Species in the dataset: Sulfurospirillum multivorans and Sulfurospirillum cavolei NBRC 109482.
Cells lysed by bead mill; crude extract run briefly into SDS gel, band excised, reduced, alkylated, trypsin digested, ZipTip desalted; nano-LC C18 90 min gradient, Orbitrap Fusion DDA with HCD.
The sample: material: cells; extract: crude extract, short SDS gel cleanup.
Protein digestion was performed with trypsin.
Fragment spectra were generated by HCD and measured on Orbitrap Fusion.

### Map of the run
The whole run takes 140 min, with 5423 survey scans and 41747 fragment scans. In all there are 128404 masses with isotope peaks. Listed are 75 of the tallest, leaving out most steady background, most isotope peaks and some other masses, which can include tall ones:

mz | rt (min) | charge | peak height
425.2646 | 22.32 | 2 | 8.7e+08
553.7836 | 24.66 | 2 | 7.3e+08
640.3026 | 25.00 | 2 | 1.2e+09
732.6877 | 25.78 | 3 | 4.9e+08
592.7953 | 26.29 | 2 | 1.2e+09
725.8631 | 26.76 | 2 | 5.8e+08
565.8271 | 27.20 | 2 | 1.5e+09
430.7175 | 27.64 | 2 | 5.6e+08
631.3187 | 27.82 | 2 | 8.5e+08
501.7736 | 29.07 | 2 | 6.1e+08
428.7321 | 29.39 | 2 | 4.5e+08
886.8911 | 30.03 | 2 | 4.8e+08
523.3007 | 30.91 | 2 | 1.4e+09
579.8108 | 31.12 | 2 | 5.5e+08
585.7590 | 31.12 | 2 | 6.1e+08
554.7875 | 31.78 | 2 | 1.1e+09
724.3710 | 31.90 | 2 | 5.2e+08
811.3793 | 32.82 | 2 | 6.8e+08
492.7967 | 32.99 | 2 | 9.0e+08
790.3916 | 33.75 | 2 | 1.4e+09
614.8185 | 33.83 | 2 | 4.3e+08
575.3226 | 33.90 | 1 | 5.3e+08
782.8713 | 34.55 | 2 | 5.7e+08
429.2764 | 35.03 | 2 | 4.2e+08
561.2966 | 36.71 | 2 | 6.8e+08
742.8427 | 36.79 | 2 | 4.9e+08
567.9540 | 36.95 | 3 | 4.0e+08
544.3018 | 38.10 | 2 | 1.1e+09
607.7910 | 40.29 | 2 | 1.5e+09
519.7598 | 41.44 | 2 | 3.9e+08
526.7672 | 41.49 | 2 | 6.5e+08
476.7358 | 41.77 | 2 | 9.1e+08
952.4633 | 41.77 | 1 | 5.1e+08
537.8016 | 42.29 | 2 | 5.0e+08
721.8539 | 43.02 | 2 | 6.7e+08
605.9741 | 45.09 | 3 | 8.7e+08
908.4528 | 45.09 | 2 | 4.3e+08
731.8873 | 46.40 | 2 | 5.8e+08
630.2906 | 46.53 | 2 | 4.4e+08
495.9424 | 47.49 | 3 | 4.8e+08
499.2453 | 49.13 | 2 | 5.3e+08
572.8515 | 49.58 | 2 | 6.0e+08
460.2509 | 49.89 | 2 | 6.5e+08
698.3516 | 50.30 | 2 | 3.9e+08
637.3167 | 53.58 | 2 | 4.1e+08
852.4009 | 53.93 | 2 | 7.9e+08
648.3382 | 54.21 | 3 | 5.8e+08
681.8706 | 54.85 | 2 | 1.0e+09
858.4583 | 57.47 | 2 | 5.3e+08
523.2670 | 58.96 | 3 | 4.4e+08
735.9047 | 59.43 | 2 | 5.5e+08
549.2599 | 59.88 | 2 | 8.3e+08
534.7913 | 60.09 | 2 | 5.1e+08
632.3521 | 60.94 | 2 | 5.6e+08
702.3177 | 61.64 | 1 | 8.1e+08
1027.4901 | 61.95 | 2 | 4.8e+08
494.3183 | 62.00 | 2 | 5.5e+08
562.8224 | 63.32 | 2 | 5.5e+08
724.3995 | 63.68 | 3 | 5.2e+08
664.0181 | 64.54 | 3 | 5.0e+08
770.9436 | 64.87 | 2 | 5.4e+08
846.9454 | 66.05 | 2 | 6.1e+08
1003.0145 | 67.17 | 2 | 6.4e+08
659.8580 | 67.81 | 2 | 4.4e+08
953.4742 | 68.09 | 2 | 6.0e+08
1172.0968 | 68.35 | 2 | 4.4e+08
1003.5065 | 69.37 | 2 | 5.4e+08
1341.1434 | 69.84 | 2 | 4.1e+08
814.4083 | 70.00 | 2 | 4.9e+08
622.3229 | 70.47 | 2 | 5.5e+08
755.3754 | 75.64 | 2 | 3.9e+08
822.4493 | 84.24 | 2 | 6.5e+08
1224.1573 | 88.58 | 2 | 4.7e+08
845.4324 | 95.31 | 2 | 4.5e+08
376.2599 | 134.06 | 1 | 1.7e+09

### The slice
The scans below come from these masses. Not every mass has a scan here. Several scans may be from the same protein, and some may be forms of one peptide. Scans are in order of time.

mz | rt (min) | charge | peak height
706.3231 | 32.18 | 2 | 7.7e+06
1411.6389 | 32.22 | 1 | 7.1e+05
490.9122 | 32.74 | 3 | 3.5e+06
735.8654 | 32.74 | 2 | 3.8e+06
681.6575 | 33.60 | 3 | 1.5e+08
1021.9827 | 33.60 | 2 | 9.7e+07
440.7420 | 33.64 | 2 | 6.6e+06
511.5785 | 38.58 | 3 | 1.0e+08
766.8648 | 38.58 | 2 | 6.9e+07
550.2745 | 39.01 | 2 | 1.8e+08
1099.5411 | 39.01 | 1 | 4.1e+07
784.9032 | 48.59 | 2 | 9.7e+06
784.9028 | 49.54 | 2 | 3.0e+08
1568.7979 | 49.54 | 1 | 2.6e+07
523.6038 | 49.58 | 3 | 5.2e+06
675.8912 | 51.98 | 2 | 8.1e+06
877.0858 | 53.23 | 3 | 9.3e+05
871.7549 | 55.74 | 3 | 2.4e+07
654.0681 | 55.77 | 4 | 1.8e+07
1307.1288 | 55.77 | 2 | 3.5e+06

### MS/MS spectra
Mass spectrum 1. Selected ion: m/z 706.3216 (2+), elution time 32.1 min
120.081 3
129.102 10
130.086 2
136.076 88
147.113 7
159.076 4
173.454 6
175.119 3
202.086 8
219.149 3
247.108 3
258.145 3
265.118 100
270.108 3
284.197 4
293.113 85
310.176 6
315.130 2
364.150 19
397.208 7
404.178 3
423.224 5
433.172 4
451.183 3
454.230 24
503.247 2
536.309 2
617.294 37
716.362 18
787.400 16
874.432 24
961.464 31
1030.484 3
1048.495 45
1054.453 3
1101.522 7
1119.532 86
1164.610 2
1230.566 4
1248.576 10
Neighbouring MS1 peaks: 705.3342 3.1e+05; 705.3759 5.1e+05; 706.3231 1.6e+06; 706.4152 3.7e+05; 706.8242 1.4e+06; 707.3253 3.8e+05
Proposed peptide: YEASSSAVYGSYK
Assignment confidence: very strong
Protein: Outer membrane porin (SMUL_0636, A0AA86AJX8)
Ions assigned: {"y1": 147.113, "y2": 310.176, "y3": 397.208, "y4": 454.230, "y5": 617.294, "y6": 716.362, "y7": 787.400, "y8": 874.432, "y9": 961.464, "y10": 1048.495, "y11": 1119.532, "y12": 1248.576, "b2": 293.113, "b3": 364.150, "b4": 451.183, "y1-H2O": 129.102, "y1-NH3": 130.086, "y10-H2O": 1030.484, "y11-H2O": 1101.522, "y12-H2O": 1230.566, "b4-H2O": 433.172, "a2": 265.118, "internal AS": 159.076, "internal SAV": 258.145, "imm(Y)": 136.076}

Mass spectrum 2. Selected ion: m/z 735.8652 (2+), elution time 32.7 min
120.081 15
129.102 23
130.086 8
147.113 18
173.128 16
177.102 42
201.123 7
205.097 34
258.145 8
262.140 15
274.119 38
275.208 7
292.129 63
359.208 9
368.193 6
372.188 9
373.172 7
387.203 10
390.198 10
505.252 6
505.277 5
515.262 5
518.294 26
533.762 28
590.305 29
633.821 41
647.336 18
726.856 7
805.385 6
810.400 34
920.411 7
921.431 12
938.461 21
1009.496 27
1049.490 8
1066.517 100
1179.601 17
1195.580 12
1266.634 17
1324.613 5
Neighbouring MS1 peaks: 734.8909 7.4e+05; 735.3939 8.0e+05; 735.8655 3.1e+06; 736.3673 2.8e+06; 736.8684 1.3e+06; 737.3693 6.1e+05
Proposed peptide: GFSLGAQYEKQDK
Assignment confidence: very strong
Protein: Outer membrane porin (SMUL_0636, A0AA86AJX8)
Ions assigned: {"y1": 147.113, "y2": 262.140, "y3": 390.198, "y4": 518.294, "y5": 647.336, "y6": 810.400, "y7": 938.461, "y8": 1009.496, "y8(2+)": 505.252, "y9": 1066.517, "y9(2+)": 533.762, "y10": 1179.601, "y10(2+)": 590.305, "y11": 1266.634, "y11(2+)": 633.821, "b2": 205.097, "b3": 292.129, "b12": 1324.613, "y1-H2O": 129.102, "y1-NH3": 130.086, "y3-H2O": 372.188, "y3-NH3": 373.172, "y7-NH3": 921.431, "y9-NH3": 1049.490, "b3-H2O": 274.119, "b4-H2O": 387.203, "b6-H2O": 515.262, "a2": 177.102, "precursor-H2O(2+)": 726.856, "internal SL-CO": 173.128, "internal SL": 201.123, "internal EK": 258.145, "imm(F)": 120.081}

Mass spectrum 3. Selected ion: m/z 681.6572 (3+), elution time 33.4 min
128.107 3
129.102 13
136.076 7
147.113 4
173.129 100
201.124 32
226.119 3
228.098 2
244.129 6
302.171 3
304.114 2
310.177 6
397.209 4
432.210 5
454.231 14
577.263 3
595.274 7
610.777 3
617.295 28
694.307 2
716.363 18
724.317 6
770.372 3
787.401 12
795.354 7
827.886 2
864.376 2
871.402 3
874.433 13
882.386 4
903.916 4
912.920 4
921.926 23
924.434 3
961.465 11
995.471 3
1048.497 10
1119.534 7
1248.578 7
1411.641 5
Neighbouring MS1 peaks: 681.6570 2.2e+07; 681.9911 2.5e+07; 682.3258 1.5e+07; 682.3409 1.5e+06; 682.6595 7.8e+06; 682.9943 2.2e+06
Against scan 1, this peptide measures about 631.32 Da heavier. Recurring here: that scan's y5, y6, y7, y8, y9, y10, y11 and y12. Moved by the same mass: scan 1's b2 to 924.434 (b8 here), b3 to 995.471 (b9 here).
Proposed peptide: TVTSDKYEASSSAVYGSYK
Assignment confidence: very strong
Protein: Outer membrane porin (SMUL_0636, A0AA86AJX8)
Ions assigned: {"y1": 147.113, "y2": 310.177, "y3": 397.209, "y4": 454.231, "y5": 617.295, "y6": 716.363, "y7": 787.401, "y8": 874.433, "y9": 961.465, "y10": 1048.497, "y11": 1119.534, "y12": 1248.578, "y13": 1411.641, "y14(2+)": 770.372, "y15(2+)": 827.886, "y16(2+)": 871.402, "y17(2+)": 921.926, "b2": 201.124, "b3": 302.171, "b8": 924.434, "b9": 995.471, "y1-H2O": 129.102, "y17-H2O(2+)": 912.920, "a2": 173.129, "internal DK": 244.129, "internal TSD": 304.114, "internal TSDK": 432.210, "imm(Y)": 136.076}

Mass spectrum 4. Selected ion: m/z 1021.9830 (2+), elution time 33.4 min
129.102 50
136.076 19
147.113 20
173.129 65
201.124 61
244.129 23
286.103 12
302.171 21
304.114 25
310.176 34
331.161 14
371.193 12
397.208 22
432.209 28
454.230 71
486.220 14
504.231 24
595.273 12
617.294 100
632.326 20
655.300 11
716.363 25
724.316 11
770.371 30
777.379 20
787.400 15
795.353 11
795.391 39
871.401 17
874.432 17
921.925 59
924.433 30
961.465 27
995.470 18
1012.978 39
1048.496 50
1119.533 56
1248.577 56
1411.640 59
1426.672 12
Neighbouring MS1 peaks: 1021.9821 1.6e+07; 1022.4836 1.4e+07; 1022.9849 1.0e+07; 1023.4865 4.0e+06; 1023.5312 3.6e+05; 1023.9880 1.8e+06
The same neutral mass as scan 3, in a different charge state and at about the same time. Shared peaks include that scan's y9, y10, y11, y12, y13, y14(2+), y16(2+) and y17(2+).
Proposed peptide: TVTSDKYEASSSAVYGSYK
Assignment confidence: very strong
Protein: Outer membrane porin (SMUL_0636, A0AA86AJX8)
Ions assigned: {"y1": 147.113, "y2": 310.176, "y3": 397.208, "y4": 454.230, "y5": 617.294, "y6": 716.363, "y7": 787.400, "y8": 874.432, "y9": 961.465, "y10": 1048.496, "y11": 1119.533, "y12": 1248.577, "y13": 1411.640, "y14(2+)": 770.371, "y16(2+)": 871.401, "y17(2+)": 921.925, "b2": 201.124, "b3": 302.171, "b5": 504.231, "b6": 632.326, "b7": 795.391, "b8": 924.433, "b9": 995.470, "b14": 1426.672, "y1-H2O": 129.102, "b4-H2O": 371.193, "b5-H2O": 486.220, "b7-H2O": 777.379, "b13-H2O(2+)": 655.300, "a2": 173.129, "precursor-H2O(2+)": 1012.978, "internal DK": 244.129, "internal TSD-H2O": 286.103, "internal TSD": 304.114, "internal SDK": 331.161, "internal TSDK": 432.209, "imm(Y)": 136.076}

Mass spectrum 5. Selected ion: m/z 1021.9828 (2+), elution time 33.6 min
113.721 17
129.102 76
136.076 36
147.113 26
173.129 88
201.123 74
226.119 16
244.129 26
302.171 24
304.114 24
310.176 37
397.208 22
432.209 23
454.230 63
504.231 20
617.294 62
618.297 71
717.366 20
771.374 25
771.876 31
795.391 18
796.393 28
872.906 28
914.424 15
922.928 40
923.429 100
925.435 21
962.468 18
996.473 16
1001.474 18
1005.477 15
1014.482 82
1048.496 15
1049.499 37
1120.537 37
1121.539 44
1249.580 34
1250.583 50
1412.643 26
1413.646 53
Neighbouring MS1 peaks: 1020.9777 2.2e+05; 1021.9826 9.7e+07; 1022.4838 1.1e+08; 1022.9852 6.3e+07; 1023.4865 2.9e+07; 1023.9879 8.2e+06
Same precursor as scan 4 and at about the same time. The peaks in common include scan 4's b5, b7, y1, y2, y3, y4, y5 and y10.
Proposed peptide: TVTSDKYEASSSAVYGSYK
Assignment confidence: very strong
Protein: Outer membrane porin (SMUL_0636, A0AA86AJX8)
Ions assigned: {"y1": 147.113, "y2": 310.176, "y3": 397.208, "y4": 454.230, "y5": 617.294, "y10": 1048.496, "b2": 201.123, "b3": 302.171, "b5": 504.231, "b7": 795.391, "y1-H2O": 129.102, "a2": 173.129, "internal TSD": 304.114, "internal TSDK": 432.209, "imm(Y)": 136.076}

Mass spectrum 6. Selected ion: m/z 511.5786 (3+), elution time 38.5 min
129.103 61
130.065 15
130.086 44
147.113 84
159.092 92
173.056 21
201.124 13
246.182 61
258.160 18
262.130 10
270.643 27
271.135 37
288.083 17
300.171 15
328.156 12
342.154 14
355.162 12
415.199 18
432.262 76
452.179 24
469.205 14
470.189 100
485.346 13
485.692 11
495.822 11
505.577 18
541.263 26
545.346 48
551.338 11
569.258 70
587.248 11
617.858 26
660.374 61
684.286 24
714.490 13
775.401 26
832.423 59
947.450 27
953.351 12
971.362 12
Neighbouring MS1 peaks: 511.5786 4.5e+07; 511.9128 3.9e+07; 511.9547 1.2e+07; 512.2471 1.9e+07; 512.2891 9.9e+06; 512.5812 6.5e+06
Proposed peptide: QDKDVDGDDLWVK
Assignment confidence: very strong
Protein: Outer membrane porin (SMUL_0636, A0AA86AJX8)
Ions assigned: {"y1": 147.113, "y2": 246.182, "y3": 432.262, "y4": 545.346, "y5": 660.374, "y6": 775.401, "y7": 832.423, "y8": 947.450, "y1-H2O": 129.103, "y1-NH3": 130.086, "b3-NH3": 355.162, "b4-H2O": 469.205, "b4-NH3": 470.189, "b5-NH3": 569.258, "b6-NH3": 684.286, "b6-H2O(2+)": 342.154, "b9-NH3": 971.362, "b9-H2O(2+)": 485.692, "precursor-H2O(3+)": 505.577, "internal DG": 173.056, "internal DGD": 288.083, "internal LW": 300.171, "internal DLW": 415.199, "imm(W)": 159.092}

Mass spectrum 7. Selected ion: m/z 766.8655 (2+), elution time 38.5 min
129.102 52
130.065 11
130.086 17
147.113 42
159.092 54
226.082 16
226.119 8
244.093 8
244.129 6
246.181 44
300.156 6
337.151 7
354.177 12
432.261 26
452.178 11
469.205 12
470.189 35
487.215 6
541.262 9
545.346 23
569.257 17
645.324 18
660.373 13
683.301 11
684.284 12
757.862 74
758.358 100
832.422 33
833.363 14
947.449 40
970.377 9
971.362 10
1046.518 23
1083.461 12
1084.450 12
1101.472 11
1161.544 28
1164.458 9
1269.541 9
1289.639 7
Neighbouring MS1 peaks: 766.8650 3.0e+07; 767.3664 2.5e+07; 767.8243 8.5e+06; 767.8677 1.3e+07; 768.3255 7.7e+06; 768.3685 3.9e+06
The same neutral mass as scan 6, at another charge and at about the same time. Recurring here: scan 6's y1, y2, y3, y4, y5, y7 and y8.
Proposed peptide: QDKDVDGDDLWVK
Assignment confidence: very strong
Protein: Outer membrane porin (SMUL_0636, A0AA86AJX8)
Ions assigned: {"y1": 147.113, "y2": 246.181, "y3": 432.261, "y4": 545.346, "y5": 660.373, "y7": 832.422, "y8": 947.449, "y9": 1046.518, "y10": 1161.544, "y11": 1289.639, "y11(2+)": 645.324, "b2": 244.093, "b4": 487.215, "b10": 1101.472, "y1-H2O": 129.102, "y1-NH3": 130.086, "b2-H2O": 226.082, "b3-H2O": 354.177, "b4-H2O": 469.205, "b4-NH3": 470.189, "b5-NH3": 569.257, "b6-H2O": 683.301, "b6-NH3": 684.284, "b9-H2O": 970.377, "b9-NH3": 971.362, "b10-H2O": 1083.461, "b10-NH3": 1084.450, "b11-H2O": 1269.541, "precursor-H2O(2+)": 757.862, "precursor-NH3(2+)": 758.358, "internal DK": 244.129, "imm(W)": 159.092}

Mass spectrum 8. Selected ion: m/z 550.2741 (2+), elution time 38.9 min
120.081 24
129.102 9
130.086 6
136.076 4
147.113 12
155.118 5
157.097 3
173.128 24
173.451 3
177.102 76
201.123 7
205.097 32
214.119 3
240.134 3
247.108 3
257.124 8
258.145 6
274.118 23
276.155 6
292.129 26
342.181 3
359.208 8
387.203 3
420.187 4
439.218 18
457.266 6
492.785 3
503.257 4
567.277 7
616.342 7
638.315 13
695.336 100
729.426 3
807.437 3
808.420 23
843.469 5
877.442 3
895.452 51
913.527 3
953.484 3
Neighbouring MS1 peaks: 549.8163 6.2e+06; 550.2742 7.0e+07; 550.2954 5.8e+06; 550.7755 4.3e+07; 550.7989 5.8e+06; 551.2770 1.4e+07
Relative to scan 2, the neutral mass is about 371.18 Da lighter. The peaks in common include scan 2's b2, b3 and y1. Moved by the same mass: scan 2's y5 to 276.155 (y2 here), y6 to 439.218 (y3 here), y7 to 567.277 (y4 here), y8 to 638.315 (y5 here), y9 to 695.336 (y6 here).
Proposed peptide: GFSLGAQYEK
Assignment confidence: very strong
Protein: Outer membrane porin (SMUL_0636, A0AA86AJX8)
Ions assigned: {"y1": 147.113, "y2": 276.155, "y3": 439.218, "y4": 567.277, "y5": 638.315, "y6": 695.336, "y7": 808.420, "y8": 895.452, "b2": 205.097, "b3": 292.129, "y1-H2O": 129.102, "y1-NH3": 130.086, "y2-H2O": 258.145, "y8-H2O": 877.442, "b3-H2O": 274.118, "b4-H2O": 387.203, "a2": 177.102, "internal SL-CO": 173.128, "internal SL": 201.123, "internal GAQ": 257.124, "internal GAQY": 420.187, "imm(F)": 120.081, "imm(Y)": 136.076}
Probably mixed in: GVVNIINGAGGK, 2+, precursor 549.82. Ions: b2 157.097, y6 503.257, y7 616.342, y8 729.426, y9 843.469

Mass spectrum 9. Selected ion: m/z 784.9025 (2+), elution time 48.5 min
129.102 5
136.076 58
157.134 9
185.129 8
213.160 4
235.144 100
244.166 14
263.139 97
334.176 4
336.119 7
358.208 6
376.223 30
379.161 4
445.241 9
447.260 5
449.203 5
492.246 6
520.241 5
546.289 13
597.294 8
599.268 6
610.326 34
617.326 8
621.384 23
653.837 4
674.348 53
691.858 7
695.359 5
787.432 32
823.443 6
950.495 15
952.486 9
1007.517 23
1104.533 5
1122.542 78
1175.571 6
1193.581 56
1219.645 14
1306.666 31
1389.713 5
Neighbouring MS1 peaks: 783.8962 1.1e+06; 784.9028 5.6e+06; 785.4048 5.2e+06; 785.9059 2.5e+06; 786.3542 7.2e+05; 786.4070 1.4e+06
Proposed peptide: YVLADGYLGATSNPK
Assignment confidence: very strong
Protein: Outer membrane porin (SMUL_0636, A0AA86AJX8)
Ions assigned: {"y2": 244.166, "y3": 358.208, "y4": 445.241, "y5": 546.289, "y6": 617.326, "y7": 674.348, "y8": 787.432, "y9": 950.495, "y10": 1007.517, "y11": 1122.542, "y12": 1193.581, "y12(2+)": 597.294, "y13": 1306.666, "y13(2+)": 653.837, "b2": 263.139, "b3": 376.223, "b4": 447.260, "b9": 952.486, "y1-H2O": 129.102, "y11-H2O": 1104.533, "y12-H2O": 1175.571, "a2": 235.144, "internal LA-CO": 157.134, "internal LA": 185.129, "internal VL": 213.160, "internal GYL": 334.176, "internal DGY": 336.119, "internal DGYL": 449.203, "imm(Y)": 136.076}

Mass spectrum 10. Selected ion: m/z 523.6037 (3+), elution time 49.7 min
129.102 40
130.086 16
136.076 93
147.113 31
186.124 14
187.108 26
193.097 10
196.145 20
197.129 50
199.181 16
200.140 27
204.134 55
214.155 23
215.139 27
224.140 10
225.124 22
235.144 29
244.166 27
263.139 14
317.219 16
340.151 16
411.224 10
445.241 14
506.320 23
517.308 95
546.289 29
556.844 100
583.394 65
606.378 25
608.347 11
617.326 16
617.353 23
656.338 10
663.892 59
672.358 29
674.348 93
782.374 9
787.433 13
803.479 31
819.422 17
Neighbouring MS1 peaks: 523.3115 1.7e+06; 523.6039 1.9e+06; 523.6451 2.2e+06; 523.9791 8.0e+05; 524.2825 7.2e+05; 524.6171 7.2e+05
The same neutral mass as scan 9, at another charge. The peaks in common include that scan's b2, y2, y4, y5, y6, y7 and y8.
Proposed peptide: YVLADGYLGATSNPK
Assignment confidence: very strong
Protein: Outer membrane porin (SMUL_0636, A0AA86AJX8)
Ions assigned: {"y1": 147.113, "y2": 244.166, "y4": 445.241, "y5": 546.289, "y6": 617.326, "y7": 674.348, "y8": 787.433, "b2": 263.139, "b7": 782.374, "y1-H2O": 129.102, "y1-NH3": 130.086, "y7-H2O": 656.338, "a2": 235.144, "imm(Y)": 136.076}

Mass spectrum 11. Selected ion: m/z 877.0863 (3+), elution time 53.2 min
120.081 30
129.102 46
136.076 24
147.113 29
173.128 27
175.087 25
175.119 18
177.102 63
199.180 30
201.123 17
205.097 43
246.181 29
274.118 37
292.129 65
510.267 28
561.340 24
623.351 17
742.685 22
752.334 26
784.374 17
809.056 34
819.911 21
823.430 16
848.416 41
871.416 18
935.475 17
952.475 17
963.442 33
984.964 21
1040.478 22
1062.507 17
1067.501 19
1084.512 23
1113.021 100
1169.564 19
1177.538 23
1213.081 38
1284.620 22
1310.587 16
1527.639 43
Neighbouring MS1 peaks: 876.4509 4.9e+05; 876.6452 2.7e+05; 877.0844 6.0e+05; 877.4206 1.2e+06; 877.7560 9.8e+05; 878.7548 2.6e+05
Compared with scan 2, this peptide measures about 1158.52 Da heavier. Shared peaks include scan 2's b2, b3 and y1. Shifted by that mass, divided by the ion's charge: that scan's y8(2+) to 1084.512 (y18(2+) here), y9(2+) to 1113.021 (y19(2+) here), y10(2+) to 1169.564 (y20(2+) here), y11(2+) to 1213.081 (y21(2+) here).
Proposed peptide: GFSLGAQYEKQDKDVDGDDLW(ox)VK
Assignment confidence: moderate
Protein: Outer membrane porin (SMUL_0636, A0AA86AJX8), if the peptide is right
Ions assigned: {"y1": 147.113, "y2": 246.181, "y4": 561.340, "y7": 848.416, "y8": 963.442, "y9": 1062.507, "y10": 1177.538, "y16(2+)": 984.964, "y18(2+)": 1084.512, "y19(2+)": 1113.021, "y20(2+)": 1169.564, "y21(2+)": 1213.081, "y21(3+)": 809.056, "b2": 205.097, "b3": 292.129, "b14(2+)": 784.374, "y1-H2O": 129.102, "y17-NH3(2+)": 1040.478, "b3-H2O": 274.118, "a2": 177.102, "precursor-NH3(3+)": 871.416, "internal SL-CO": 173.128, "internal SL": 201.123, "imm(F)": 120.081, "imm(Y)": 136.076}

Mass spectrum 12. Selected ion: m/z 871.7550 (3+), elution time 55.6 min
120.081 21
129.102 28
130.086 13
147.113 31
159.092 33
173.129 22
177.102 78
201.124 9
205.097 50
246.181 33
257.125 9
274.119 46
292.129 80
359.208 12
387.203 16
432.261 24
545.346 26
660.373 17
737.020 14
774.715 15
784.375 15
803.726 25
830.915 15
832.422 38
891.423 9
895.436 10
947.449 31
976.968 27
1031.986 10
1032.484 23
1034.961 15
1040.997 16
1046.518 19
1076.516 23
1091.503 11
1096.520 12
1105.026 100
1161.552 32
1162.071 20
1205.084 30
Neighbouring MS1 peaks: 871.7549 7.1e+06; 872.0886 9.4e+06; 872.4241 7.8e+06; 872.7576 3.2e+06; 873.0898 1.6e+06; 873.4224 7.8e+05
Relative to scan 7, the neutral mass is about 1080.53 Da heavier. Recurring here: that scan's y2, y3, y4, y5, y7, y8, y9 and y10.
Proposed peptide: GFSLGAQYEKQDKDVDGDDLWVK
Assignment confidence: very strong
Protein: Outer membrane porin (SMUL_0636, A0AA86AJX8)
Ions assigned: {"y1": 147.113, "y2": 246.181, "y3": 432.261, "y4": 545.346, "y5": 660.373, "y7": 832.422, "y8": 947.449, "y9": 1046.518, "y10": 1161.552, "y14(2+)": 830.915, "y15(2+)": 895.436, "y16(2+)": 976.968, "y17(2+)": 1040.997, "y18(2+)": 1076.516, "y19(2+)": 1105.026, "y20(3+)": 774.715, "y21(2+)": 1205.084, "y21(3+)": 803.726, "b2": 205.097, "b3": 292.129, "b14(2+)": 784.375, "b16(2+)": 891.423, "b19(2+)": 1034.961, "b20(2+)": 1091.503, "y1-H2O": 129.102, "y1-NH3": 130.086, "y17-H2O(2+)": 1031.986, "y17-NH3(2+)": 1032.484, "y19-NH3(2+)": 1096.520, "b3-H2O": 274.119, "b4-H2O": 387.203, "a2": 177.102, "internal SL-CO": 173.129, "internal SL": 201.124, "internal GAQ": 257.125, "imm(F)": 120.081, "imm(W)": 159.092}

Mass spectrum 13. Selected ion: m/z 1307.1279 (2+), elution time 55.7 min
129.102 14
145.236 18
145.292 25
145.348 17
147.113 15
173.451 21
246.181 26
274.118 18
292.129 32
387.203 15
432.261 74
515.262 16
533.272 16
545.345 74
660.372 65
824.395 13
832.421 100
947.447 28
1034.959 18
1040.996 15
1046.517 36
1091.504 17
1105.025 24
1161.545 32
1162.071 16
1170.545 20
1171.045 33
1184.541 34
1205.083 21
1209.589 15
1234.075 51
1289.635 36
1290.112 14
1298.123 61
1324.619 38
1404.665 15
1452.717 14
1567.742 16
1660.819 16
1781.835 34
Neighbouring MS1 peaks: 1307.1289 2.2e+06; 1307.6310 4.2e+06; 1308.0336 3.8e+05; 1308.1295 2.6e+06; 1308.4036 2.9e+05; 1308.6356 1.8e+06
Same neutral mass as scan 12, in a different charge state and at about the same time. Shared peaks include that scan's y5, y7, y8, y9, y10, y17(2+), y19(2+) and y21(2+).
Proposed peptide: GFSLGAQYEKQDKDVDGDDLWVK
Assignment confidence: very strong
Protein: Outer membrane porin (SMUL_0636, A0AA86AJX8)
Ions assigned: {"y1": 147.113, "y2": 246.181, "y3": 432.261, "y4": 545.345, "y5": 660.372, "y7": 832.421, "y8": 947.447, "y9": 1046.517, "y10": 1161.545, "y11": 1289.635, "y12": 1404.665, "y14": 1660.819, "y17(2+)": 1040.996, "y19(2+)": 1105.025, "y21(2+)": 1205.083, "b3": 292.129, "b6": 533.272, "b8": 824.395, "b11": 1209.589, "b12": 1324.619, "b13": 1452.717, "b14": 1567.742, "b16": 1781.835, "b19(2+)": 1034.959, "b20(2+)": 1091.504, "b21(2+)": 1184.541, "b22(2+)": 1234.075, "y1-H2O": 129.102, "b3-H2O": 274.118, "b4-H2O": 387.203, "b6-H2O": 515.262, "precursor-H2O(2+)": 1298.123}

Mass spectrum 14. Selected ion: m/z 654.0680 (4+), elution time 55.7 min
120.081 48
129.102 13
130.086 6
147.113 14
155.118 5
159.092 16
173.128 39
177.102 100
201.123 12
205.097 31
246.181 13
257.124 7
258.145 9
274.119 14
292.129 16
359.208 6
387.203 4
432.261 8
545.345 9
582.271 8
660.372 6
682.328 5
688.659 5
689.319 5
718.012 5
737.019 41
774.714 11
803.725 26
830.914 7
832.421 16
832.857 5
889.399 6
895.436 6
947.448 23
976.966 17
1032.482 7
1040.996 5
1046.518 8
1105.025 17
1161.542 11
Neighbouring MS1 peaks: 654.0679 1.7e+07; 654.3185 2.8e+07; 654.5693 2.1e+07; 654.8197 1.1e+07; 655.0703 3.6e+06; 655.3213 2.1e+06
Same neutral mass as scan 12, in a different charge state and at about the same time. The peaks in common include scan 12's y10, y14(2+), y15(2+), y16(2+), y17(2+), y19(2+), y20(3+) and y21(3+).
Proposed peptide: GFSLGAQYEKQDKDVDGDDLWVK
Assignment confidence: very strong
Protein: Outer membrane porin (SMUL_0636, A0AA86AJX8)
Ions assigned: {"y1": 147.113, "y2": 246.181, "y3": 432.261, "y4": 545.345, "y5": 660.372, "y7": 832.421, "y8": 947.448, "y9": 1046.518, "y10": 1161.542, "y14(2+)": 830.914, "y15(2+)": 895.436, "y16(2+)": 976.966, "y17(2+)": 1040.996, "y18(3+)": 718.012, "y19(2+)": 1105.025, "y19(3+)": 737.019, "y20(3+)": 774.714, "y21(3+)": 803.725, "b2": 205.097, "b3": 292.129, "y1-H2O": 129.102, "y1-NH3": 130.086, "y17-NH3(2+)": 1032.482, "b3-H2O": 274.119, "b4-H2O": 387.203, "a2": 177.102, "internal SL-CO": 173.128, "internal SL": 201.123, "internal GAQ": 257.124, "internal EK": 258.145, "imm(F)": 120.081, "imm(W)": 159.092}

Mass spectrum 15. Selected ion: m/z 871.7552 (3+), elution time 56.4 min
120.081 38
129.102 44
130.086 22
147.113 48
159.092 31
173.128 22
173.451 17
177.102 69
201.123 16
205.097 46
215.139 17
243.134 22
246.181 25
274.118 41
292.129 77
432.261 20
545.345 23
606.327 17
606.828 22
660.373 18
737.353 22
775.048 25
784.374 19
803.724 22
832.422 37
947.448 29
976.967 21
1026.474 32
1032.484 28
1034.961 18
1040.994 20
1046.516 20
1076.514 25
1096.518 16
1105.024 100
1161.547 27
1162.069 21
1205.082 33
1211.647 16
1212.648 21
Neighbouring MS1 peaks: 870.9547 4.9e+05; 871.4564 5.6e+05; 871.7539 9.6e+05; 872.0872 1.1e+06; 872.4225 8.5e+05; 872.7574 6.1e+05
Same precursor as scan 12. The peaks in common include scan 12's y9, y10, y16(2+), y17(2+), y18(2+), y19(2+), y21(2+) and y21(3+).
Proposed peptide: GFSLGAQYEKQDKDVDGDDLWVK
Assignment confidence: very strong
Protein: Outer membrane porin (SMUL_0636, A0AA86AJX8)
Ions assigned: {"y1": 147.113, "y2": 246.181, "y3": 432.261, "y4": 545.345, "y5": 660.373, "y7": 832.422, "y8": 947.448, "y9": 1046.516, "y10": 1161.547, "y16(2+)": 976.967, "y17(2+)": 1040.994, "y18(2+)": 1076.514, "y19(2+)": 1105.024, "y21(2+)": 1205.082, "y21(3+)": 803.724, "b2": 205.097, "b3": 292.129, "b14(2+)": 784.374, "b19(2+)": 1034.961, "y1-H2O": 129.102, "y1-NH3": 130.086, "y17-NH3(2+)": 1032.484, "y19-NH3(2+)": 1096.518, "b3-H2O": 274.118, "a2": 177.102, "internal SL-CO": 173.128, "internal SL": 201.123, "imm(F)": 120.081, "imm(W)": 159.092}

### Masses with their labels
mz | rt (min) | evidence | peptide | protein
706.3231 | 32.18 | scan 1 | YEASSSAVYGSYK | Outer membrane porin (A0AA86AJX8)
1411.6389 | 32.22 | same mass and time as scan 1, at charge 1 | YEASSSAVYGSYK | Outer membrane porin (A0AA86AJX8)
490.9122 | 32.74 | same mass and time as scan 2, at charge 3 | GFSLGAQYEKQDK | Outer membrane porin (A0AA86AJX8)
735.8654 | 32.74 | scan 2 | GFSLGAQYEKQDK | Outer membrane porin (A0AA86AJX8)
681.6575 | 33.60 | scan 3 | TVTSDKYEASSSAVYGSYK | Outer membrane porin (A0AA86AJX8)
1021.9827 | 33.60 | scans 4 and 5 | TVTSDKYEASSSAVYGSYK | Outer membrane porin (A0AA86AJX8)
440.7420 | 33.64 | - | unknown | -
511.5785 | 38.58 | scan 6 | QDKDVDGDDLWVK | Outer membrane porin (A0AA86AJX8)
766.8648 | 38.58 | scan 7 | QDKDVDGDDLWVK | Outer membrane porin (A0AA86AJX8)
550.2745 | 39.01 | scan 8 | GFSLGAQYEK | Outer membrane porin (A0AA86AJX8)
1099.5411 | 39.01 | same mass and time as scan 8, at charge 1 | GFSLGAQYEK | Outer membrane porin (A0AA86AJX8)
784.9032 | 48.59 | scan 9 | YVLADGYLGATSNPK | Outer membrane porin (A0AA86AJX8)
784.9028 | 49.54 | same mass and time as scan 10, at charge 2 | YVLADGYLGATSNPK | Outer membrane porin (A0AA86AJX8)
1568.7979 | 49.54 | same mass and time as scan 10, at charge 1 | YVLADGYLGATSNPK | Outer membrane porin (A0AA86AJX8)
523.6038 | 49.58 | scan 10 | YVLADGYLGATSNPK | Outer membrane porin (A0AA86AJX8)
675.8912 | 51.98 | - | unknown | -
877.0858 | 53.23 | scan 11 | GFSLGAQYEKQDKDVDGDDLW(ox)VK (uncertain) | Outer membrane porin (A0AA86AJX8), if the peptide is right
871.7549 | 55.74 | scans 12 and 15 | GFSLGAQYEKQDKDVDGDDLWVK | Outer membrane porin (A0AA86AJX8)
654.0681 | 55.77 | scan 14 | GFSLGAQYEKQDKDVDGDDLWVK | Outer membrane porin (A0AA86AJX8)
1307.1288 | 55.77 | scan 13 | GFSLGAQYEKQDKDVDGDDLWVK | Outer membrane porin (A0AA86AJX8)

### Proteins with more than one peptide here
- Scans 1, 2, 3, 4, 5, 6, 7, 8, 9, 10, 12, 13, 14 and 15: 7 peptides of Outer membrane porin (SMUL_0636, A0AA86AJX8). These scans cover residues 361-394 and 401-423 of its 428 residues. Scan 11 may belong here too.